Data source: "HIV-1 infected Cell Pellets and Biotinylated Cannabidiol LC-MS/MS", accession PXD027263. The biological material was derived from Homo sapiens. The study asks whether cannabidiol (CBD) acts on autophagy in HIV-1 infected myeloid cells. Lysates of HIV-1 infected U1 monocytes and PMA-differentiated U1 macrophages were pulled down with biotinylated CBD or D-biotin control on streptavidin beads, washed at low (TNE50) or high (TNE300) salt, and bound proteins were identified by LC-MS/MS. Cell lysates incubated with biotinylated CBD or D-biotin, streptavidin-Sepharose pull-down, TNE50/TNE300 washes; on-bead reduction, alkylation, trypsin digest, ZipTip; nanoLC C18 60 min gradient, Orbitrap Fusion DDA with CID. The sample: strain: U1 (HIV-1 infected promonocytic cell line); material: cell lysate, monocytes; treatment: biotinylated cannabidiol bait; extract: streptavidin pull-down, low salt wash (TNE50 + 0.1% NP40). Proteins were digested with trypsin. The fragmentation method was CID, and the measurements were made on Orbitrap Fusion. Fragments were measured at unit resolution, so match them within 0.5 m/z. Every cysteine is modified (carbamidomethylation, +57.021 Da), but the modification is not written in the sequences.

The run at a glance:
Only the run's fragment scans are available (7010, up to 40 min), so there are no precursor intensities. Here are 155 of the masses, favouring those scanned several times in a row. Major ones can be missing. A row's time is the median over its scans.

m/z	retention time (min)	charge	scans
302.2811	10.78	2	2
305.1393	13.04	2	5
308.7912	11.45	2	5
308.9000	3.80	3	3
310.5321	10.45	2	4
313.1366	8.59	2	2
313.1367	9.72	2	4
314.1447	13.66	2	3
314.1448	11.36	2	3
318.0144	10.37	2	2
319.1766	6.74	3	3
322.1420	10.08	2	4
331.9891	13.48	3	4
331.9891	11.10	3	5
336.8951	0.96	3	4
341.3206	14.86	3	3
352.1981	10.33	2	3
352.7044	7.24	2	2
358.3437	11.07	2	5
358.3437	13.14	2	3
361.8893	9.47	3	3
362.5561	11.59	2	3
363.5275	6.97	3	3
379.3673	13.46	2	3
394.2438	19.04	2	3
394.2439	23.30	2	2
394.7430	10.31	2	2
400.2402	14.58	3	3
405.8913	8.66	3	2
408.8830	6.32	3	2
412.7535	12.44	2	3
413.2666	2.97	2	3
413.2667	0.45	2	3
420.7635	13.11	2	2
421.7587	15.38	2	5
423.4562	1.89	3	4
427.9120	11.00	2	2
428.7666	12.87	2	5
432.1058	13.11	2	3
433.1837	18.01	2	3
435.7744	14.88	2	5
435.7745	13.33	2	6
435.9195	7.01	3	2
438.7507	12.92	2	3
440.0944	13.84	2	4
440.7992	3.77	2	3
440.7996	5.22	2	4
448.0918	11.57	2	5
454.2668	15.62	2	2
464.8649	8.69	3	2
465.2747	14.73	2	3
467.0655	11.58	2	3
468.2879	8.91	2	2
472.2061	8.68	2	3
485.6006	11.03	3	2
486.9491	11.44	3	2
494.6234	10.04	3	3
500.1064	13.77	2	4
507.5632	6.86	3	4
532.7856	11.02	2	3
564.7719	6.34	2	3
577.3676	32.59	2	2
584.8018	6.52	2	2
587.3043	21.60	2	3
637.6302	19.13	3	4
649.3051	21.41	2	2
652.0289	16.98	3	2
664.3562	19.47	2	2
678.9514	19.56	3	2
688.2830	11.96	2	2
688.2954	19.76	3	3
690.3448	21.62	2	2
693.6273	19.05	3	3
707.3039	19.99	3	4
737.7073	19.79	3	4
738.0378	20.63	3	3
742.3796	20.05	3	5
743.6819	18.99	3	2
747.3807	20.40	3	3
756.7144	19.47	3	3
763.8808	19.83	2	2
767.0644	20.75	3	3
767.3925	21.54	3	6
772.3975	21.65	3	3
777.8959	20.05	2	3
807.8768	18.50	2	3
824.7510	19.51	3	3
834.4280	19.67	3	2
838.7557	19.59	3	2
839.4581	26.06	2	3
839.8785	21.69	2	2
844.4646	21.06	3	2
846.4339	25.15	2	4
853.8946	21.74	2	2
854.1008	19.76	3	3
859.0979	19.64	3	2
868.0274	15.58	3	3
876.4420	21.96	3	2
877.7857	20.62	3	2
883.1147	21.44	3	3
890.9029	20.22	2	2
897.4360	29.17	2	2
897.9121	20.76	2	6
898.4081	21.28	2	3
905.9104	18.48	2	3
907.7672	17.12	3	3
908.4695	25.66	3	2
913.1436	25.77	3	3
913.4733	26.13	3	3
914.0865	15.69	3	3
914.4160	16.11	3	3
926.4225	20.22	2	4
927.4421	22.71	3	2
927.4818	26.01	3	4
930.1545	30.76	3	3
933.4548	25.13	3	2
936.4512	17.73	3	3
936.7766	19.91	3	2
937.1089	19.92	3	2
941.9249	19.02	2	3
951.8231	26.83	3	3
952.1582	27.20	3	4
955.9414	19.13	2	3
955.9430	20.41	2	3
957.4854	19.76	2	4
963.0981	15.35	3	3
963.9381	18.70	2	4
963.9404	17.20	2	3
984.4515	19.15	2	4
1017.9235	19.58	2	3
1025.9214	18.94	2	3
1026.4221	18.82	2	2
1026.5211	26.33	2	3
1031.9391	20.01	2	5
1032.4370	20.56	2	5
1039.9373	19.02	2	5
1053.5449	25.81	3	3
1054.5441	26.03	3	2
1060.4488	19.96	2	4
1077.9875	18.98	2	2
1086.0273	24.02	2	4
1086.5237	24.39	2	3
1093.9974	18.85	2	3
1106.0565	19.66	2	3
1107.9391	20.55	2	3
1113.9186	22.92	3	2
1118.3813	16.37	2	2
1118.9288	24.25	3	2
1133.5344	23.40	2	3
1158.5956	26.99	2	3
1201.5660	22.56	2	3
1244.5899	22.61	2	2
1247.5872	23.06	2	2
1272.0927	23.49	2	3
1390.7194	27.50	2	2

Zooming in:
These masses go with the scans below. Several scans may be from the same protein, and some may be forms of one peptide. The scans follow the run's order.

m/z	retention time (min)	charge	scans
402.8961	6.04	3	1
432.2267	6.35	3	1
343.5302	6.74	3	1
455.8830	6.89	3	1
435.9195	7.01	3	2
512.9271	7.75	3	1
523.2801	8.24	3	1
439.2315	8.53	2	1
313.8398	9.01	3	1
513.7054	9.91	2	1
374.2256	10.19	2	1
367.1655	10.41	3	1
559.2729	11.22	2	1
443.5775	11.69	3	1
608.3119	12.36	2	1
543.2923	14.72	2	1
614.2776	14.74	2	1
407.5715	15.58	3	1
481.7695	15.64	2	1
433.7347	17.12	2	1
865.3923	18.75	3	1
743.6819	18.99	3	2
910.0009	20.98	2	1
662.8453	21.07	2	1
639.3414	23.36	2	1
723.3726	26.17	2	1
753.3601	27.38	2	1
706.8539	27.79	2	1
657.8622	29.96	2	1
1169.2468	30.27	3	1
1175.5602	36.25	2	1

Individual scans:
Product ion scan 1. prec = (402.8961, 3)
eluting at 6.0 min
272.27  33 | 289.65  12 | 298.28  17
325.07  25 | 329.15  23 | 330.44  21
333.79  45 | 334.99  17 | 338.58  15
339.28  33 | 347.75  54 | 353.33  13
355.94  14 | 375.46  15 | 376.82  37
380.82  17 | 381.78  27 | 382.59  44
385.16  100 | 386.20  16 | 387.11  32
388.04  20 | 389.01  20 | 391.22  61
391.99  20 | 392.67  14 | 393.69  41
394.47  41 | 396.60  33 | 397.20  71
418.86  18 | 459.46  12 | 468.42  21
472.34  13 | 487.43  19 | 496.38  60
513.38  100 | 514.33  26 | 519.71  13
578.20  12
Ranked matches:
1) SKHQNVQLPR - 99%
Protein: Polypyrimidine tract-binding protein 1 (PTBP1, P26599)
Fragment matches: y2 at 272.27 | b6++ at 347.75 | b3 at 353.33 | y3 at 385.16 | y3 13C at 386.20 | precursor-H2O+++ at 397.20 | b8++ at 468.42 | y8++ at 496.38 | y4 at 513.38 | y4 13C at 514.33

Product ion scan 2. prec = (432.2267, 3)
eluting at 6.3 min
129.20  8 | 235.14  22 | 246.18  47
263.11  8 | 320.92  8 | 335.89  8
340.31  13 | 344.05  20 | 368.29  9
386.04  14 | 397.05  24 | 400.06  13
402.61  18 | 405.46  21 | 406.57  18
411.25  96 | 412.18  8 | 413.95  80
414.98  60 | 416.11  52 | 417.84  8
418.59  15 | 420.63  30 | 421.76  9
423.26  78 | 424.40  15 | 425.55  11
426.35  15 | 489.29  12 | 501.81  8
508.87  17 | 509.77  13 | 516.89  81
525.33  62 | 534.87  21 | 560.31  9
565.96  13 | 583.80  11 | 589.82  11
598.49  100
Ranked matches:
1) VYKTDQAQDVK - 99%
Protein: Signal recognition particle 9 kDa protein (SRP9, P49458)
Fragment matches: y1-H2O at 129.20 | a2 at 235.14 | y2 at 246.18 | b2 at 263.11 | b6++ at 368.29 | y7++ at 402.61 | precursor-H2O+++ at 426.35 | y4 at 489.29 | y9++ at 516.89 | b9++ at 525.33 | y5 at 560.31 | b10-H2O++ at 565.96 | y10++ at 598.49

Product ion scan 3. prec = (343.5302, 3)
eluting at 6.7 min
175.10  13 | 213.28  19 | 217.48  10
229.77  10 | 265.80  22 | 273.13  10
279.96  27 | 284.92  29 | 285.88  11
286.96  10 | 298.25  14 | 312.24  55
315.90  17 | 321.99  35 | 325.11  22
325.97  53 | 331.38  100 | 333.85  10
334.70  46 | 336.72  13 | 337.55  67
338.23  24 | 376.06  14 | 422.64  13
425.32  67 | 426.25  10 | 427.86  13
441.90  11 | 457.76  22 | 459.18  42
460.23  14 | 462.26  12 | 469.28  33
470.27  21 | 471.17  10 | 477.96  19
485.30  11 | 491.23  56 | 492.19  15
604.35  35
Ranked matches:
1) RYNGLIHR - 98%
Protein: Large ribosomal subunit protein eL28 (RPL28, P46779)
Fragment matches: y1 at 175.10 | y3++ at 213.28 | y5++ at 298.25 | y2 at 312.24 | precursor-H2O+++ at 337.55 | y3 at 425.32 | y3 13C at 426.25 | b7++ at 427.86 | b4 at 491.23 | b4 13C at 492.19 | b5 at 604.35

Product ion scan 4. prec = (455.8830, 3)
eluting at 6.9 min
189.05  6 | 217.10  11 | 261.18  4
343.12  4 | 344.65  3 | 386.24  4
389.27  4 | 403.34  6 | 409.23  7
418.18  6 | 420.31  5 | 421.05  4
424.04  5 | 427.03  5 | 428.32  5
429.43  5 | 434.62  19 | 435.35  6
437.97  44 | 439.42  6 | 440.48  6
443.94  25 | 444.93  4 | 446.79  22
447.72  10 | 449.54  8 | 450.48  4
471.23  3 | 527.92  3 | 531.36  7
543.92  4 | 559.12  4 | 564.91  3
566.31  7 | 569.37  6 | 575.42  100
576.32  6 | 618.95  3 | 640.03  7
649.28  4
Ranked matches:
1) SEAREDM[Oxidation]AALEK - 98%
Protein: Tubulin alpha-1B chain (TUBA1B, P68363) (or a close relative)
Fragment matches: a2 at 189.05 | b2 at 217.10 | y3 at 389.27 | y5 at 531.36 | y10++ at 575.42

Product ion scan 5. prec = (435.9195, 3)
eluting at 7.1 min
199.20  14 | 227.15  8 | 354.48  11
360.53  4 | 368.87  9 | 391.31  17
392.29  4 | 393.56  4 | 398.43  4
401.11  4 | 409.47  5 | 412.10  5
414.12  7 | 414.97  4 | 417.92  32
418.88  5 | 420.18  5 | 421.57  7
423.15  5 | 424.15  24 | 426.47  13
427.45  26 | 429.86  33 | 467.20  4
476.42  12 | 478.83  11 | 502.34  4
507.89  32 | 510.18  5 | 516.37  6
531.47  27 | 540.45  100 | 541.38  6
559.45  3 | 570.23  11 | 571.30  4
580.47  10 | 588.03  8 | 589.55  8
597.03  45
Ranked matches:
1) ILKFPHSAHQK - 99%
Protein: Large ribosomal subunit protein eL14 (RPL14, P50914)
Fragment matches: a2 at 199.20 | b2 at 227.15 | y6++ at 354.48 | b6++ at 368.87 | precursor-H2O+++ at 429.86 | y8++ at 476.42 | b4 at 502.34 | b9++ at 516.37 | y9-H2O++ at 531.47 | y9++ at 540.45 | y5 at 570.23 | y5 13C at 571.30 | b10++ at 580.47 | y10-H2O++ at 588.03 | y10++ at 597.03

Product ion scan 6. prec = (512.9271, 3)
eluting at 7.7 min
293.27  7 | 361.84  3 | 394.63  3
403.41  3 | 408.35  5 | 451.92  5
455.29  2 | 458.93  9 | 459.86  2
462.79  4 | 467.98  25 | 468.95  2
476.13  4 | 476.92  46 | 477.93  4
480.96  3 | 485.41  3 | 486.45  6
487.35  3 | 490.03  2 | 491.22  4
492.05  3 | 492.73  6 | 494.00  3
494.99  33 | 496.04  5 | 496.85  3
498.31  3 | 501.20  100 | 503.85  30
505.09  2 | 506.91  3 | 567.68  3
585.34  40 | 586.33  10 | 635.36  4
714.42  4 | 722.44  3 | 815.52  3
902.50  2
Ranked matches:
1) NKQTYSTEPNNLK - 90%
Protein: Large ribosomal subunit protein eL28 (RPL28, P46779)
Fragment matches: b6++ at 361.84 | y7++ at 408.35 | y8++ at 451.92 | b4-NH3 at 455.29 | b8-H2O++ at 467.98 | b8++ at 476.92 | y5 at 585.34 | y5 13C at 586.33 | b5 at 635.36 | y6 at 714.42 | b6 at 722.44 | y7 at 815.52 | y8 at 902.50

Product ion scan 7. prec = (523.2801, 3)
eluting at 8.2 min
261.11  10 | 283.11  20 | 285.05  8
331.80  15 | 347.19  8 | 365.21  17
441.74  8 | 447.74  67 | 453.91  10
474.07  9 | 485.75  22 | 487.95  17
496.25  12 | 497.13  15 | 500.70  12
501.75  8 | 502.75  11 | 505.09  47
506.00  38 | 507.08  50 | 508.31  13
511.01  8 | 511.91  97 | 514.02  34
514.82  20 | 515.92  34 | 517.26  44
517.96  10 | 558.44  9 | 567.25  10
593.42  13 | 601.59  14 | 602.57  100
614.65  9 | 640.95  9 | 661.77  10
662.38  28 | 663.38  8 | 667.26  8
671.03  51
Ranked matches:
1) LNHPDKGGSPYIAAK - 60%
Protein: Mitochondrial import inner membrane translocase subunit TIM14 (DNAJC19, Q96DA6), if the peptide is right
Fragment matches: b3-H2O at 347.19 | b3 at 365.21 | y13+++ at 447.74 | b9++ at 453.91 | y10++ at 496.25 | precursor-H2O+++ at 517.26 | y12++ at 602.57 | y6 at 662.38 | y6 13C at 663.38 | y13++ at 671.03

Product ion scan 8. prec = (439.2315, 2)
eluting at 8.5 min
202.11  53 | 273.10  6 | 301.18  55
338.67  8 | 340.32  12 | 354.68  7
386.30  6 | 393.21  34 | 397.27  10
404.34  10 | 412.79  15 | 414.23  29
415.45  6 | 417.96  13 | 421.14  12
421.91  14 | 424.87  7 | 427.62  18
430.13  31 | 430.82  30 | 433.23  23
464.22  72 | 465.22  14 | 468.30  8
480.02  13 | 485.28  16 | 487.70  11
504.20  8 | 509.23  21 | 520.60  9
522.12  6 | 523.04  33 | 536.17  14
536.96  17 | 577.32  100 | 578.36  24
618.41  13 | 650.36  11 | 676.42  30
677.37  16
Ranked matches:
1) SNVLAAM[Oxidation]R - 98%
Protein: Large ribosomal subunit protein eL36 (RPL36, Q9Y3U8)
Fragment matches: b2 at 202.11 | a3 at 273.10 | b3 at 301.18 | y6++ at 338.67 | a4 at 386.30 | y3 at 393.21 | b4-NH3 at 397.27 | b4 at 414.23 | precursor-H2O++ at 430.13 | y4 at 464.22 | y4 13C at 465.22 | b5-NH3 at 468.30 | b5 at 485.28 | y5 at 577.32 | y5 13C at 578.36 | y6 at 676.42 | y6 13C at 677.37

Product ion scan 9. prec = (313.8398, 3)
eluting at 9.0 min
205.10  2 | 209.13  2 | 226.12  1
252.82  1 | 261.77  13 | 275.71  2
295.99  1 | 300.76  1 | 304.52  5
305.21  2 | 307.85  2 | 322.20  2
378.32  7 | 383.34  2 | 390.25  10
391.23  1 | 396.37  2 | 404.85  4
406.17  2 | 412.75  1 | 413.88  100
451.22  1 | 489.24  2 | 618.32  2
Ranked matches:
1) LAHEVGWK - 99%
Protein: Large ribosomal subunit protein uL13 (RPL13A, P40429)
Fragment matches: precursor-H2O+++ at 307.85 | y6++ at 378.32 | y3 at 390.25 | y3 13C at 391.23 | y7-H2O++ at 404.85 | y7++ at 413.88

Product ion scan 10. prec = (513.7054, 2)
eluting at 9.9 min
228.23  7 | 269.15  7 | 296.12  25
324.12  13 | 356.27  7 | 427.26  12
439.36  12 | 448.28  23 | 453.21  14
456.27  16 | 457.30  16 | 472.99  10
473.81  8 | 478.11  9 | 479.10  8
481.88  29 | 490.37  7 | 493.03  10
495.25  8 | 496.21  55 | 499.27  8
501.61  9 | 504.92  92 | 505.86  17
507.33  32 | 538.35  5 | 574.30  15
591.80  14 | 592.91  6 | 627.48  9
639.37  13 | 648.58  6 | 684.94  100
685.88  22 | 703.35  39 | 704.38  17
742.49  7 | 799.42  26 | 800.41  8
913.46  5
Ranked matches:
1) CYEM[Oxidation]ASHL - 99%
Protein: Profilin-1 (PFN1, P07737)
Fragment matches: y2 at 269.15 | a2 at 296.12 | b2 at 324.12 | y3 at 356.27 | y4 at 427.26 | b7++ at 448.28 | b3 at 453.21 | precursor-H2O++ at 504.92 | y5 at 574.30 | y6 at 703.35 | y6 13C at 704.38

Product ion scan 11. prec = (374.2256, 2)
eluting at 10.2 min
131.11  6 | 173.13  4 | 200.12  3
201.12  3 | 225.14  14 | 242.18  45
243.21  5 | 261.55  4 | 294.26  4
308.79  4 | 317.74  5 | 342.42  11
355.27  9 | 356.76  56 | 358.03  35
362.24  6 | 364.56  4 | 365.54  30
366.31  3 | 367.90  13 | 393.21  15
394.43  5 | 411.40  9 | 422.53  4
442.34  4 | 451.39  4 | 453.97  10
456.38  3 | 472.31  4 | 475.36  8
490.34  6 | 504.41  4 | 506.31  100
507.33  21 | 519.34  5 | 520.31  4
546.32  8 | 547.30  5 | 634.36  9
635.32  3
Ranked matches:
1) PSGLVFK - 50%
Protein: Mucin-19 (MUC19, Q7Z5P9), if the peptide is right
Fragment matches: b3 at 242.18 | y2 at 294.26 | b4 at 355.27 | precursor-H2O++ at 365.54 | y3 at 393.21 | y4 at 506.31 | y4 13C at 507.33 | y5-NH3 at 546.32

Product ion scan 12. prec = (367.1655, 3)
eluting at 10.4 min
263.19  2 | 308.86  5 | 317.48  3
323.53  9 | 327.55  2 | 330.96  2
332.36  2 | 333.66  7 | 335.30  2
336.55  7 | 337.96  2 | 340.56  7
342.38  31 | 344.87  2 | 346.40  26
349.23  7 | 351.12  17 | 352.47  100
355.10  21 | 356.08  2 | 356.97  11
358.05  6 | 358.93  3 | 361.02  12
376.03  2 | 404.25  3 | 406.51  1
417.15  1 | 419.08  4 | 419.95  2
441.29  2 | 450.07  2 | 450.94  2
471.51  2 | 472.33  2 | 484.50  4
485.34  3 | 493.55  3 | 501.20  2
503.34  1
Ranked matches:
1) SSSM[Oxidation]ADRSSR - 80%
Protein: BAG family molecular chaperone regulator 2 (BAG2, O95816), if the peptide is right
Fragment matches: y6++ at 346.40 | y3 at 349.23

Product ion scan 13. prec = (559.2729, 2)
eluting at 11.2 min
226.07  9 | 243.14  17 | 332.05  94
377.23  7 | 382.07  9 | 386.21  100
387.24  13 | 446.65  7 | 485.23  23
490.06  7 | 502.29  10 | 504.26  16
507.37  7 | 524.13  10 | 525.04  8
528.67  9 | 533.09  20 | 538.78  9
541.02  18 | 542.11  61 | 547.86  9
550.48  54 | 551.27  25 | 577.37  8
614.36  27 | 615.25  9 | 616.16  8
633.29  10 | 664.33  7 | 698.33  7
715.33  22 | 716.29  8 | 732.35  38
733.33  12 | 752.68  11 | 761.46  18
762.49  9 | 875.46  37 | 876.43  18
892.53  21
Ranked matches:
1) NQNFEVPNR - 99%
Protein: Myeloid cell nuclear differentiation antigen (MNDA, P41218)
Fragment matches: b2-NH3 at 226.07 | b2 at 243.14 | y3 at 386.21 | y3 13C at 387.24 | y4 at 485.23 | y8++ at 502.29 | b4 at 504.26 | precursor-H2O++ at 550.48 | y5 at 614.36 | b5 at 633.29 | b6-NH3 at 715.33 | b6-NH3 13C at 716.29 | b6 at 732.35 | b6 13C at 733.33 | y6 at 761.46 | y6 13C at 762.49 | y7 at 875.46 | y7 13C at 876.43

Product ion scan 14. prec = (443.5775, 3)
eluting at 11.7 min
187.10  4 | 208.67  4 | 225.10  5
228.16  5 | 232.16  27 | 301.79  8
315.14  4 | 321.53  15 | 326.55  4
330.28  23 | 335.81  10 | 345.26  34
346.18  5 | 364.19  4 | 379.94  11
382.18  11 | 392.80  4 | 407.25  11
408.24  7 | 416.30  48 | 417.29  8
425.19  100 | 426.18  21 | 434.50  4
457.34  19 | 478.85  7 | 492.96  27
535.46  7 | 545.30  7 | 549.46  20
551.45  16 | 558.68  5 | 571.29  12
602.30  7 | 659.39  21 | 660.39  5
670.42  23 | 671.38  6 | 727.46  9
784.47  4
Ranked matches:
1) VKVDEVGGEALGR - 99%
Protein: Hemoglobin fetal subunit beta (P02081, Bos taurus) (or a close relative), a common contaminant
Fragment matches: y4++ at 208.67 | b2 at 228.16 | y2 at 232.16 | y6++ at 301.79 | y7++ at 330.28 | b6++ at 335.81 | y3 at 345.26 | b7++ at 364.19 | y8++ at 379.94 | b8++ at 392.80 | y4 at 416.30 | y4 13C at 417.29 | b4-NH3 at 425.19 | b4-NH3 13C at 426.18 | b9++ at 457.34 | b10++ or y10-H2O++ at 492.96 | y5 at 545.30 | b11++ at 549.46 | y11++ at 551.45 | b5 at 571.29 | y6 at 602.30 | y7 at 659.39 | y7 13C at 660.39 | b6 at 670.42 | b6 13C at 671.38 | b7 at 727.46 | b8 at 784.47

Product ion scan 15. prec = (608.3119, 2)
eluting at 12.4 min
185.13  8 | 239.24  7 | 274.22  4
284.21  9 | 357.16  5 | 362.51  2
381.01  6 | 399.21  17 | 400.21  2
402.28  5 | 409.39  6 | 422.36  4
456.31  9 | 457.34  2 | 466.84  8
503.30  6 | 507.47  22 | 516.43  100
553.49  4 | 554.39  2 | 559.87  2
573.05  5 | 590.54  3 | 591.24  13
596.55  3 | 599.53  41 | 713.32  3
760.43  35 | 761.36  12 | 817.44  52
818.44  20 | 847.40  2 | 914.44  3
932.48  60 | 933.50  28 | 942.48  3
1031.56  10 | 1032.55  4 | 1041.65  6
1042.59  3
Ranked matches:
1) ALVDGPCTQVR - 99%
Protein: Large ribosomal subunit protein eL14 (RPL14, P50914)
Fragment matches: b2 at 185.13 | y2 at 274.22 | b3 at 284.21 | b4 at 399.21 | b4 13C at 400.21 | y3 at 402.28 | y7++ at 409.39 | b5 at 456.31 | b5 13C at 457.34 | y8++ at 466.84 | y4 at 503.30 | y9-H2O++ at 507.47 | y9++ at 516.43 | y10++ at 573.05 | precursor-H2O++ at 599.53 | b7 at 713.32 | y6 at 760.43 | y6 13C at 761.36 | y7 at 817.44 | y7 13C at 818.44 | y8 at 932.48 | y8 13C at 933.50 | b9 at 942.48 | y9 at 1031.56 | y9 13C at 1032.55 | b10 at 1041.65 | b10 13C at 1042.59

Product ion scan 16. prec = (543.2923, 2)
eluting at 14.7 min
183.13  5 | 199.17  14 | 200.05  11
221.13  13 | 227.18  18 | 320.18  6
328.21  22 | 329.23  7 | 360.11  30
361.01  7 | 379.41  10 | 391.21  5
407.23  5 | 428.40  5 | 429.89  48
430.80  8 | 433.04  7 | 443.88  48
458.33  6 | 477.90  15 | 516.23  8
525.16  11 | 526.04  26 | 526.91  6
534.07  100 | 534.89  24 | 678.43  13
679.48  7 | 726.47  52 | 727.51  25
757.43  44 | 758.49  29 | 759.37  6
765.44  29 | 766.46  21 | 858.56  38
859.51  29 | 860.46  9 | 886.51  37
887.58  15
Ranked matches:
1) AQCPIVERL - 95%
Protein: Small ribosomal subunit protein uS7 (RPS5, P46782)
Fragment matches: b2-NH3 at 183.13 | b3 at 360.11 | b3 13C at 361.01 | y7++ at 443.88 | b8++ at 477.90 | y4 at 516.23 | precursor-H2O++ at 534.07 | y6 at 726.47 | y6 13C at 727.51 | y7 at 886.51 | y7 13C at 887.58

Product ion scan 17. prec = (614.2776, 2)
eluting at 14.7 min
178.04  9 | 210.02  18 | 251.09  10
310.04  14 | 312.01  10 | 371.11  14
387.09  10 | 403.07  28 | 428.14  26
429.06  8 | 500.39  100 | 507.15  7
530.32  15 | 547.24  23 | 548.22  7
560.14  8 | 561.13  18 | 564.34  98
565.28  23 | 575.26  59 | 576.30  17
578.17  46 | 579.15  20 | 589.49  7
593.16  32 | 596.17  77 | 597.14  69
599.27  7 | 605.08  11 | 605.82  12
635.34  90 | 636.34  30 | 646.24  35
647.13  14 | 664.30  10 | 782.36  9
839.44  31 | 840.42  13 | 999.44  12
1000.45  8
Ranked matches:
1) EVCGFAPYER - 99%
Protein: Large ribosomal subunit protein eL36 (RPL36, Q9Y3U8)
Fragment matches: b3-H2O at 371.11 | b4-H2O at 428.14 | b4-H2O 13C at 429.06 | y8++ at 500.39 | y4-NH3 at 547.24 | y4-NH3 13C at 548.22 | y4 at 564.34 | y4 13C at 565.28 | b5-H2O at 575.26 | b5-H2O 13C at 576.30 | b5 at 593.16 | precursor-H2O++ at 605.08 | y5 at 635.34 | y5 13C at 636.34 | b6-H2O at 646.24 | b6-H2O 13C at 647.13 | b6 at 664.30 | y6 at 782.36 | y7 at 839.44 | y7 13C at 840.42 | y8 at 999.44 | y8 13C at 1000.45

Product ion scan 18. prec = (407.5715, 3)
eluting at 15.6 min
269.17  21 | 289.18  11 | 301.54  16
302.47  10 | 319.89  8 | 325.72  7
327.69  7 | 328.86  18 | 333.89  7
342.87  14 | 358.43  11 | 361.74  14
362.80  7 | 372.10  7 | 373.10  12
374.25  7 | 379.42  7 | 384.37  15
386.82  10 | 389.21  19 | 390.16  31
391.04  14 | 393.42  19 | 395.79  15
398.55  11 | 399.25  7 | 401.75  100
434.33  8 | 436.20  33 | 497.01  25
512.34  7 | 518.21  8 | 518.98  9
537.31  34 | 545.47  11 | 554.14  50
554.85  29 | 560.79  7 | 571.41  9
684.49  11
Ranked matches:
1) IDKLTLTFNR - 99%
Protein: ATP synthase F(1) complex subunit gamma, mitochondrial (ATP5F1C, P36542)
Fragment matches: y4++ at 269.17 | y2 at 289.18 | b6-H2O++ at 333.89 | b6++ at 342.87 | b7-H2O++ at 384.37 | b7++ at 393.42 | precursor-H2O+++ at 401.75 | y3 at 436.20 | y8++ at 497.01 | y4 at 537.31 | y9++ at 554.14 | b5 at 571.41 | b6 at 684.49

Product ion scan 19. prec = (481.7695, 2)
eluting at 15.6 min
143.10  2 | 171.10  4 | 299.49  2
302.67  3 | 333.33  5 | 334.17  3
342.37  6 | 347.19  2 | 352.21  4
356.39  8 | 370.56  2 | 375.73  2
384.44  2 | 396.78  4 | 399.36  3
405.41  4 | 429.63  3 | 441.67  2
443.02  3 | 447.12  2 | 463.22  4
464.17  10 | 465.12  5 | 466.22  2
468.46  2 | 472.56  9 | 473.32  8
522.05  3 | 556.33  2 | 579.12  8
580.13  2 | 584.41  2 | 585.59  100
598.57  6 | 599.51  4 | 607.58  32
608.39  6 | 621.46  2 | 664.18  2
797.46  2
Ranked matches:
1) GIQKELQF - 40%
Protein: L-lactate dehydrogenase A chain (LDHA, P00338), if the peptide is right
Fragment matches: a2 at 143.10 | b2 at 171.10 | y6++ at 396.78 | precursor-H2O++ at 472.56 | b5 at 556.33 | b7 at 797.46

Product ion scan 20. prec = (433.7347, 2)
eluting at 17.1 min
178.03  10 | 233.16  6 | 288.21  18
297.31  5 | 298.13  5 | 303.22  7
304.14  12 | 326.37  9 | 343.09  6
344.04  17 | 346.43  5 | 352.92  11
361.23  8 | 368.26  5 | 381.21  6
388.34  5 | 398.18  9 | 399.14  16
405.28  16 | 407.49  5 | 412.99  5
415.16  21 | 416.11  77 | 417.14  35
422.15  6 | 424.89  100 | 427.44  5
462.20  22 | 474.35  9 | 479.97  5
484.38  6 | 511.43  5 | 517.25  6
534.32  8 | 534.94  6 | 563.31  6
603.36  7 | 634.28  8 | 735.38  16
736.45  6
Ranked matches:
1) YQAVTATL - 98%
Protein: Large ribosomal subunit protein uL13 (RPL13A, P40429) (or a close relative)
Fragment matches: y2 at 233.16 | y3 at 304.14 | y4 at 405.28 | precursor-H2O++ at 424.89 | b4 at 462.20 | b5 at 563.31 | b6 at 634.28 | b7 at 735.38 | b7 13C at 736.45

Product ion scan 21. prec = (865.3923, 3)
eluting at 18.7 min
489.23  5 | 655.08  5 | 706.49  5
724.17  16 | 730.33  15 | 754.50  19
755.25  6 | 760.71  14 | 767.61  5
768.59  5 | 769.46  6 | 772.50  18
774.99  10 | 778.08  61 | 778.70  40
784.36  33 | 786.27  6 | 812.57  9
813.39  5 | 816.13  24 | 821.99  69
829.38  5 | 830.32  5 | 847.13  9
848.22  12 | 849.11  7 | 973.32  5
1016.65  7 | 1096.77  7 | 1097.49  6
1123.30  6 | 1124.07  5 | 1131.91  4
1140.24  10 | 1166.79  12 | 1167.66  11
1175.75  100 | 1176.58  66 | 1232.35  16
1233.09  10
Ranked matches:
1) YWCNDGKTPGAVNACHLSCSALL - 55%
Protein: Lysozyme C (LYZ, P61626), if the peptide is right
Fragment matches: b20+++ at 760.71 | b21+++ at 784.36 | b22+++ at 821.99 | b15++ at 848.22 | b18++ at 1016.65 | b19++ at 1096.77 | y21++ at 1123.30 | b20++ at 1140.24 | b21-H2O++ at 1166.79 | b21++ at 1175.75 | b22++ at 1232.35

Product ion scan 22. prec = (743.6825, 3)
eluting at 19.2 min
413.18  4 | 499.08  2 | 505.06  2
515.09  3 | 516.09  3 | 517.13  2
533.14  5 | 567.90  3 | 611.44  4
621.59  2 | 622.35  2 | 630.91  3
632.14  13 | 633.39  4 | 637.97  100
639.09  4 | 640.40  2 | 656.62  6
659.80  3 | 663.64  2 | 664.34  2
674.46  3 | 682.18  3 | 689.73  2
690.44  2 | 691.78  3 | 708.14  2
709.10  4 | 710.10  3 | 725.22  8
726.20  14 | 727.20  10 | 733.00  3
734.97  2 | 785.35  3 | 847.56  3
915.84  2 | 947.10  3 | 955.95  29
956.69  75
Ranked matches: not identified

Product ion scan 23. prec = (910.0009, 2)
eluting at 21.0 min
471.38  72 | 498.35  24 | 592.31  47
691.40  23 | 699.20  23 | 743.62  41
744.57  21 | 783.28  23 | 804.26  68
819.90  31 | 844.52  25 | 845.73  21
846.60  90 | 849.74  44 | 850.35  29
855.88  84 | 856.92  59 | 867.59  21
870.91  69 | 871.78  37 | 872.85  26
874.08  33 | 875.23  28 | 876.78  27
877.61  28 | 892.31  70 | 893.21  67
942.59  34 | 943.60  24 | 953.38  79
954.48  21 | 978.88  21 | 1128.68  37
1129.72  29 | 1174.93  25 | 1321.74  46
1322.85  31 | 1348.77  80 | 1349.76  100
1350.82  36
Ranked matches:
1) RIVEPYIAWGYPNLK - 75%
Protein: Large ribosomal subunit protein uL30 (RPL7, P18124), if the peptide is right
Fragment matches: y4 at 471.38 | b4 at 498.35 | y6 at 691.40 | y7 at 877.61 | b8 at 942.59 | b8 13C at 943.60 | b9 at 1128.68 | b9 13C at 1129.72 | y11 at 1321.74 | y11 13C at 1322.85 | b11 at 1348.77

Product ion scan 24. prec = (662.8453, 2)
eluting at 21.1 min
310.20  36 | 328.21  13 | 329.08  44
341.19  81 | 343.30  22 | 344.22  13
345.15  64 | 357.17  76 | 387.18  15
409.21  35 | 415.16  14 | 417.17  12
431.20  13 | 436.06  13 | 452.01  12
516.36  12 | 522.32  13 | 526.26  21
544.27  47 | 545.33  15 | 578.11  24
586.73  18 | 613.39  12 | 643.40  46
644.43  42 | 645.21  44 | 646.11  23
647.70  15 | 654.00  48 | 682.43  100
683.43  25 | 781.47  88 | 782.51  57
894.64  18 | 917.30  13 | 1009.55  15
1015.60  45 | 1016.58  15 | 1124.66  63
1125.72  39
Ranked matches:
1) VTDDLVCLVYK - 99%
Protein: Signal recognition particle 9 kDa protein (SRP9, P49458)
Fragment matches: y2 at 310.20 | y3 at 409.21 | b4 at 431.20 | a5 at 516.36 | y4 at 522.32 | b5-H2O at 526.26 | b5 at 544.27 | b5 13C at 545.33 | y10++ at 613.39 | b6 at 643.40 | precursor-H2O++ at 654.00 | y5 at 682.43 | y5 13C at 683.43 | y6 at 781.47 | y6 13C at 782.51 | y7 at 894.64 | y8 at 1009.55 | b9 at 1015.60 | b9 13C at 1016.58 | y9 at 1124.66 | y9 13C at 1125.72

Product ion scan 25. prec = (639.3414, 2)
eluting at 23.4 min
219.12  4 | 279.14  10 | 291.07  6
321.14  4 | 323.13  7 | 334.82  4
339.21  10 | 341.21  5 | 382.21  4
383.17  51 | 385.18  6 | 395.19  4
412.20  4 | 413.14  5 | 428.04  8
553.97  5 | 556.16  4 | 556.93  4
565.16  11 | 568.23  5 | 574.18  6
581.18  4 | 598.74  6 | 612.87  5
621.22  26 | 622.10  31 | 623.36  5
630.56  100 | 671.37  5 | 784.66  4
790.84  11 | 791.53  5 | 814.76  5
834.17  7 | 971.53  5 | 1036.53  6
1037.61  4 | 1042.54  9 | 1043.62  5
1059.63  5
Ranked matches:
1) QLDDLKGAFASL - 55%
Protein: Hemoglobin fetal subunit beta (P02081, Bos taurus) (or a close relative), a common contaminant, if the peptide is right
Fragment matches: y2 at 219.12 | b3-H2O at 339.21 | y6 at 565.16 | b5-NH3 at 568.23 | precursor-H2O++ at 630.56 | b9-NH3 at 971.53 | y10 at 1036.53 | y10 13C at 1037.61 | b10-NH3 at 1042.54 | b10-NH3 13C at 1043.62 | b10 at 1059.63

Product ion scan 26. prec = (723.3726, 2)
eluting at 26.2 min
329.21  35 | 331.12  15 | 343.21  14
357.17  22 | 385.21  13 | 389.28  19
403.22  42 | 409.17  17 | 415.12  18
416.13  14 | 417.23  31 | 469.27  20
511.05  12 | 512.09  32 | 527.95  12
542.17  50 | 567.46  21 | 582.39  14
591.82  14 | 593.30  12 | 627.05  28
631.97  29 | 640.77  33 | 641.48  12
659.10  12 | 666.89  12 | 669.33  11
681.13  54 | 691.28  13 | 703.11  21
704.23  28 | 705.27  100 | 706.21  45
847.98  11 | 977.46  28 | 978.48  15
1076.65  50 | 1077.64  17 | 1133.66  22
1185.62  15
Ranked matches:
1) FISDKDASIVGFF - 99%
Protein: Protein disulfide-isomerase A3 (PDIA3, P30101)
Fragment matches: b7++ at 389.28 | y4 at 469.27 | b11++ at 567.46 | y5 at 582.39 | y11++ at 593.30 | b12++ or y12-H2O++ at 640.77 | y6 at 669.33 | b9 at 977.46 | b9 13C at 978.48 | b10 at 1076.65 | b10 13C at 1077.64 | b11 at 1133.66 | y11 at 1185.62

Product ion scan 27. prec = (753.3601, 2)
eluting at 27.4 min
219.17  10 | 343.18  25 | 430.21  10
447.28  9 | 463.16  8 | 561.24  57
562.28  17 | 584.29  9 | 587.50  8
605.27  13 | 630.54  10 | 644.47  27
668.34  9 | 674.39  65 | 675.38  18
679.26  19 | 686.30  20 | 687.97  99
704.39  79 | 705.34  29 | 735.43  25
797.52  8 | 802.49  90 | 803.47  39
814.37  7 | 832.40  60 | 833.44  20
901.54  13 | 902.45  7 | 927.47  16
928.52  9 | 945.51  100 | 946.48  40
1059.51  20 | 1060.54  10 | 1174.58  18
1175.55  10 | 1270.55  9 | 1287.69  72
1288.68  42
Ranked matches:
1) WSTDDVQINDISL - 99%
Protein: Small ribosomal subunit protein uS7 (RPS5, P46782)
Fragment matches: y2 at 219.17 | y4 at 447.28 | y5 at 561.24 | y5 13C at 562.28 | b5 at 605.27 | y6 at 674.39 | y6 13C at 675.38 | b6-H2O at 686.30 | b6 at 704.39 | b6 13C at 705.34 | y7 at 802.49 | y7 13C at 803.47 | b7-H2O at 814.37 | b7 at 832.40 | b7 13C at 833.44 | y8 at 901.54 | y8 13C at 902.45 | b8-H2O at 927.47 | b8-H2O 13C at 928.52 | b8 at 945.51 | b8 13C at 946.48 | b9 at 1059.51 | b9 13C at 1060.54 | b10 at 1174.58 | b10 13C at 1175.55 | b11-NH3 at 1270.55 | b11 at 1287.69 | b11 13C at 1288.68

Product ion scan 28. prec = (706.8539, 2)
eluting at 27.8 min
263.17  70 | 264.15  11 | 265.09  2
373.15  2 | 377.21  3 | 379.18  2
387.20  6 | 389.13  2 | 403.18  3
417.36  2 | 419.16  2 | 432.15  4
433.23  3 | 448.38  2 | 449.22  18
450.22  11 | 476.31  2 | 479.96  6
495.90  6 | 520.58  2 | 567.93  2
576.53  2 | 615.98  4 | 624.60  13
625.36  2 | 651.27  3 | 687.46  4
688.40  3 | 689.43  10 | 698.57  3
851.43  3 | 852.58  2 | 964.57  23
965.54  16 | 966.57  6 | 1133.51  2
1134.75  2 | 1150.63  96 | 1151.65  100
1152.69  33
Ranked matches:
1) FKEANNFLWPF - 99%
Protein: Large ribosomal subunit protein uL30 (RPL7, P18124)
Fragment matches: y2 at 263.17 | a3 at 377.21 | b3-H2O at 387.20 | y3 at 449.22 | b4 at 476.31 | b10++ or y10-H2O++ at 624.60 | b6-NH3 at 687.46 | b7 at 851.43 | b8 at 964.57 | b8 13C at 965.54 | b9-NH3 at 1133.51 | b9 at 1150.63

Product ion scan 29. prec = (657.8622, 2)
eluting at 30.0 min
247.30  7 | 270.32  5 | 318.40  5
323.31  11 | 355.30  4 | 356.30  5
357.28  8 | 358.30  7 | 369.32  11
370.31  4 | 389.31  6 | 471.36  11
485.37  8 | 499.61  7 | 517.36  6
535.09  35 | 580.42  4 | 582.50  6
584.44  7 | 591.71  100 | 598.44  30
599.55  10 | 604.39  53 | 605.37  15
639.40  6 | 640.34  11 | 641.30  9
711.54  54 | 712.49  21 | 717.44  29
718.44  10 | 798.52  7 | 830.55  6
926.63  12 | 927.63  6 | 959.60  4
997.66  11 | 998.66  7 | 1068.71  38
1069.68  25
Ranked matches:
1) ELIEIISGAAALD - 99%
Protein: ATP synthase F(1) complex subunit gamma, mitochondrial (ATP5F1C, P36542)
Fragment matches: y2 at 247.30 | y3 at 318.40 | b3 at 356.30 | y4 at 389.31 | b4 at 485.37 | y6 at 517.36 | b5-H2O at 580.42 | b5 at 598.44 | b5 13C at 599.55 | y7 at 604.39 | y7 13C at 605.37 | b6 at 711.54 | b6 13C at 712.49 | y8 at 717.44 | y8 13C at 718.44 | b7 at 798.52 | y9 at 830.55 | b9 at 926.63 | b9 13C at 927.63 | y10 at 959.60 | b10 at 997.66 | b10 13C at 998.66 | b11 at 1068.71 | b11 13C at 1069.68

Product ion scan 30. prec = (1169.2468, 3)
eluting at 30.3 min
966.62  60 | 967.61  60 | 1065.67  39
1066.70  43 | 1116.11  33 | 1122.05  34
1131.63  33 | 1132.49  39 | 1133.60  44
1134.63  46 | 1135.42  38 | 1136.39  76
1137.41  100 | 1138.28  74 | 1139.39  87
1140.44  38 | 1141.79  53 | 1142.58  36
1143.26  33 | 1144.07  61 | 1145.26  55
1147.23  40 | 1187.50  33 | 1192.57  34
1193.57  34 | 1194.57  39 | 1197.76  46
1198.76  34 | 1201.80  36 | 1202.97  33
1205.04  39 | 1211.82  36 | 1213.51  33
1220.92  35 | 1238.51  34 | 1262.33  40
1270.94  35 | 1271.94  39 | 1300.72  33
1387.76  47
Ranked matches:
1) QLDEGEISTIDKVSVLDYLSYAVYQQGDLDK as its M+1 isotope - 20%
2) QLDEGEISTIDKVSVLDYLSYAVYQQ[Deamidated]GDLDK - 15%
3) QLDEGEISTIDKVSVLDYLSYAVYQ[Deamidated]QGDLDK - 15%
Protein: Prolyl 4-hydroxylase subunit alpha-1 (P4HA1, P13674), if the peptide is right
Fragment matches (best match): y8 at 966.62 | y9 at 1065.67 | b22++ at 1220.92

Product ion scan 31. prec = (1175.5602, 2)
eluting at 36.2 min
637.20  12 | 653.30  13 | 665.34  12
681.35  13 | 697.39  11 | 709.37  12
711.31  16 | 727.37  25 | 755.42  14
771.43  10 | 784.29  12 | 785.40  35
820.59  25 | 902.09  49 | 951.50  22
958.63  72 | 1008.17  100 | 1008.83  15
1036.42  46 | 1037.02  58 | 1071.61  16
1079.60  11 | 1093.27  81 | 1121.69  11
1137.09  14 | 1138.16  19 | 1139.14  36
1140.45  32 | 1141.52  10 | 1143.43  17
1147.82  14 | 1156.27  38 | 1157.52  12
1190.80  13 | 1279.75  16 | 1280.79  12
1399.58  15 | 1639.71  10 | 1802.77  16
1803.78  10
Ranked matches:
1) FQSSAVM[Oxidation]ALQEACEAYLVGLF - 90%
Protein: Histone H3.1 (H3C1, P68431)
Fragment matches: y6 at 711.31 | b9 at 951.50 | y9 at 1071.61 | b10 at 1079.60 | b12 at 1279.75 | b12 13C at 1280.79 | y12 at 1399.58 | b15 at 1639.71 | b16 at 1802.77 | b16 13C at 1803.78

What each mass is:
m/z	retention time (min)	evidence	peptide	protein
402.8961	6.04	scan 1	SKHQNVQLPR	PTBP1
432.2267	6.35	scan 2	VYKTDQAQDVK	SRP9
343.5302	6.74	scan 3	RYNGLIHR	RPL28
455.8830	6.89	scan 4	SEAREDM[Oxidation]AALEK	TUBA1B (or a close relative)
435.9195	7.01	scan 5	ILKFPHSAHQK	RPL14
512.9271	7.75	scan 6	NKQTYSTEPNNLK	RPL28
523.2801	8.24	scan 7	LNHPDKGGSPYIAAK (uncertain)	DNAJC19, if the peptide is right
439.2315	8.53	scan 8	SNVLAAM[Oxidation]R	RPL36
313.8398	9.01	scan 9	LAHEVGWK	RPL13A
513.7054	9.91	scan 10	CYEM[Oxidation]ASHL	PFN1
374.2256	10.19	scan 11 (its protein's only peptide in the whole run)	PSGLVFK (uncertain)	MUC19, if the peptide is right (rests on one peptide)
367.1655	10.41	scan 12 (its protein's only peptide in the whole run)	SSSM[Oxidation]ADRSSR (uncertain)	BAG2, if the peptide is right (rests on one peptide)
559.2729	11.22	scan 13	NQNFEVPNR	MNDA
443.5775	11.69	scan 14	VKVDEVGGEALGR	Hemoglobin fetal subunit beta (P02081) of Bos taurus (or a close relative), a contaminant
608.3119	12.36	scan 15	ALVDGPCTQVR	RPL14
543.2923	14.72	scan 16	AQCPIVERL	RPS5
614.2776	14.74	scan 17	EVCGFAPYER	RPL36
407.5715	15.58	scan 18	IDKLTLTFNR	ATP5F1C
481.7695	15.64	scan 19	GIQKELQF (only a guess)	LDHA, if the peptide is right
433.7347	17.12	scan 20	YQAVTATL	RPL13A (or a close relative)
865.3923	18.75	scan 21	YWCNDGKTPGAVNACHLSCSALL (uncertain)	LYZ, if the peptide is right
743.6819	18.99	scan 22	no label	-
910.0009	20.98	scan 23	RIVEPYIAWGYPNLK (uncertain)	RPL7, if the peptide is right
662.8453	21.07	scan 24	VTDDLVCLVYK	SRP9
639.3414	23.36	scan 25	QLDDLKGAFASL (uncertain)	Hemoglobin fetal subunit beta (P02081) of Bos taurus (or a close relative), a contaminant, if the peptide is right
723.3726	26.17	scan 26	FISDKDASIVGFF	PDIA3
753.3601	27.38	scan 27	WSTDDVQINDISL	RPS5
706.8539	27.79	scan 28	FKEANNFLWPF	RPL7
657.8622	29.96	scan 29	ELIEIISGAAALD	ATP5F1C
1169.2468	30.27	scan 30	QLDEGEISTIDKVSVLDYLSYAVYQQGDLDK as its M+1 isotope (only a guess)	P4HA1, if the peptide is right
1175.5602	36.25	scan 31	FQSSAVM[Oxidation]ALQEACEAYLVGLF	H3C1

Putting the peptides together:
- Scans 2 and 24: 2 peptides of Signal recognition particle 9 kDa protein (SRP9, P49458). These scans cover residues 42-60 of its 86 residues.
- Scans 3 and 6: 2 peptides of Large ribosomal subunit protein eL28 (RPL28, P46779). These scans cover residues 21-33 and 39-46 of its 137 residues.
- Scans 5 and 15: 2 peptides of Large ribosomal subunit protein eL14 (RPL14, P50914). These scans cover residues 36-46 and 61-71 of its 215 residues.
- Scans 8 and 17: 2 peptides of Large ribosomal subunit protein eL36 (RPL36, Q9Y3U8). These scans cover residues 46-55 and 91-98 of its 105 residues.
- Scans 9 and 20: 2 peptides of Large ribosomal subunit protein uL13 (RPL13A, P40429). These scans cover residues 141-156 of its 203 residues. 1 of the peptides could also come from a close relative.
- Scans 16 and 27: 2 peptides of Small ribosomal subunit protein uS7 (RPS5, P46782). These scans cover residues 23-35 and 64-72 of its 204 residues.
- Scans 18 and 29: 2 peptides of ATP synthase F(1) complex subunit gamma, mitochondrial (ATP5F1C, P36542). These scans cover residues 268-277 and 286-298 of its 298 residues.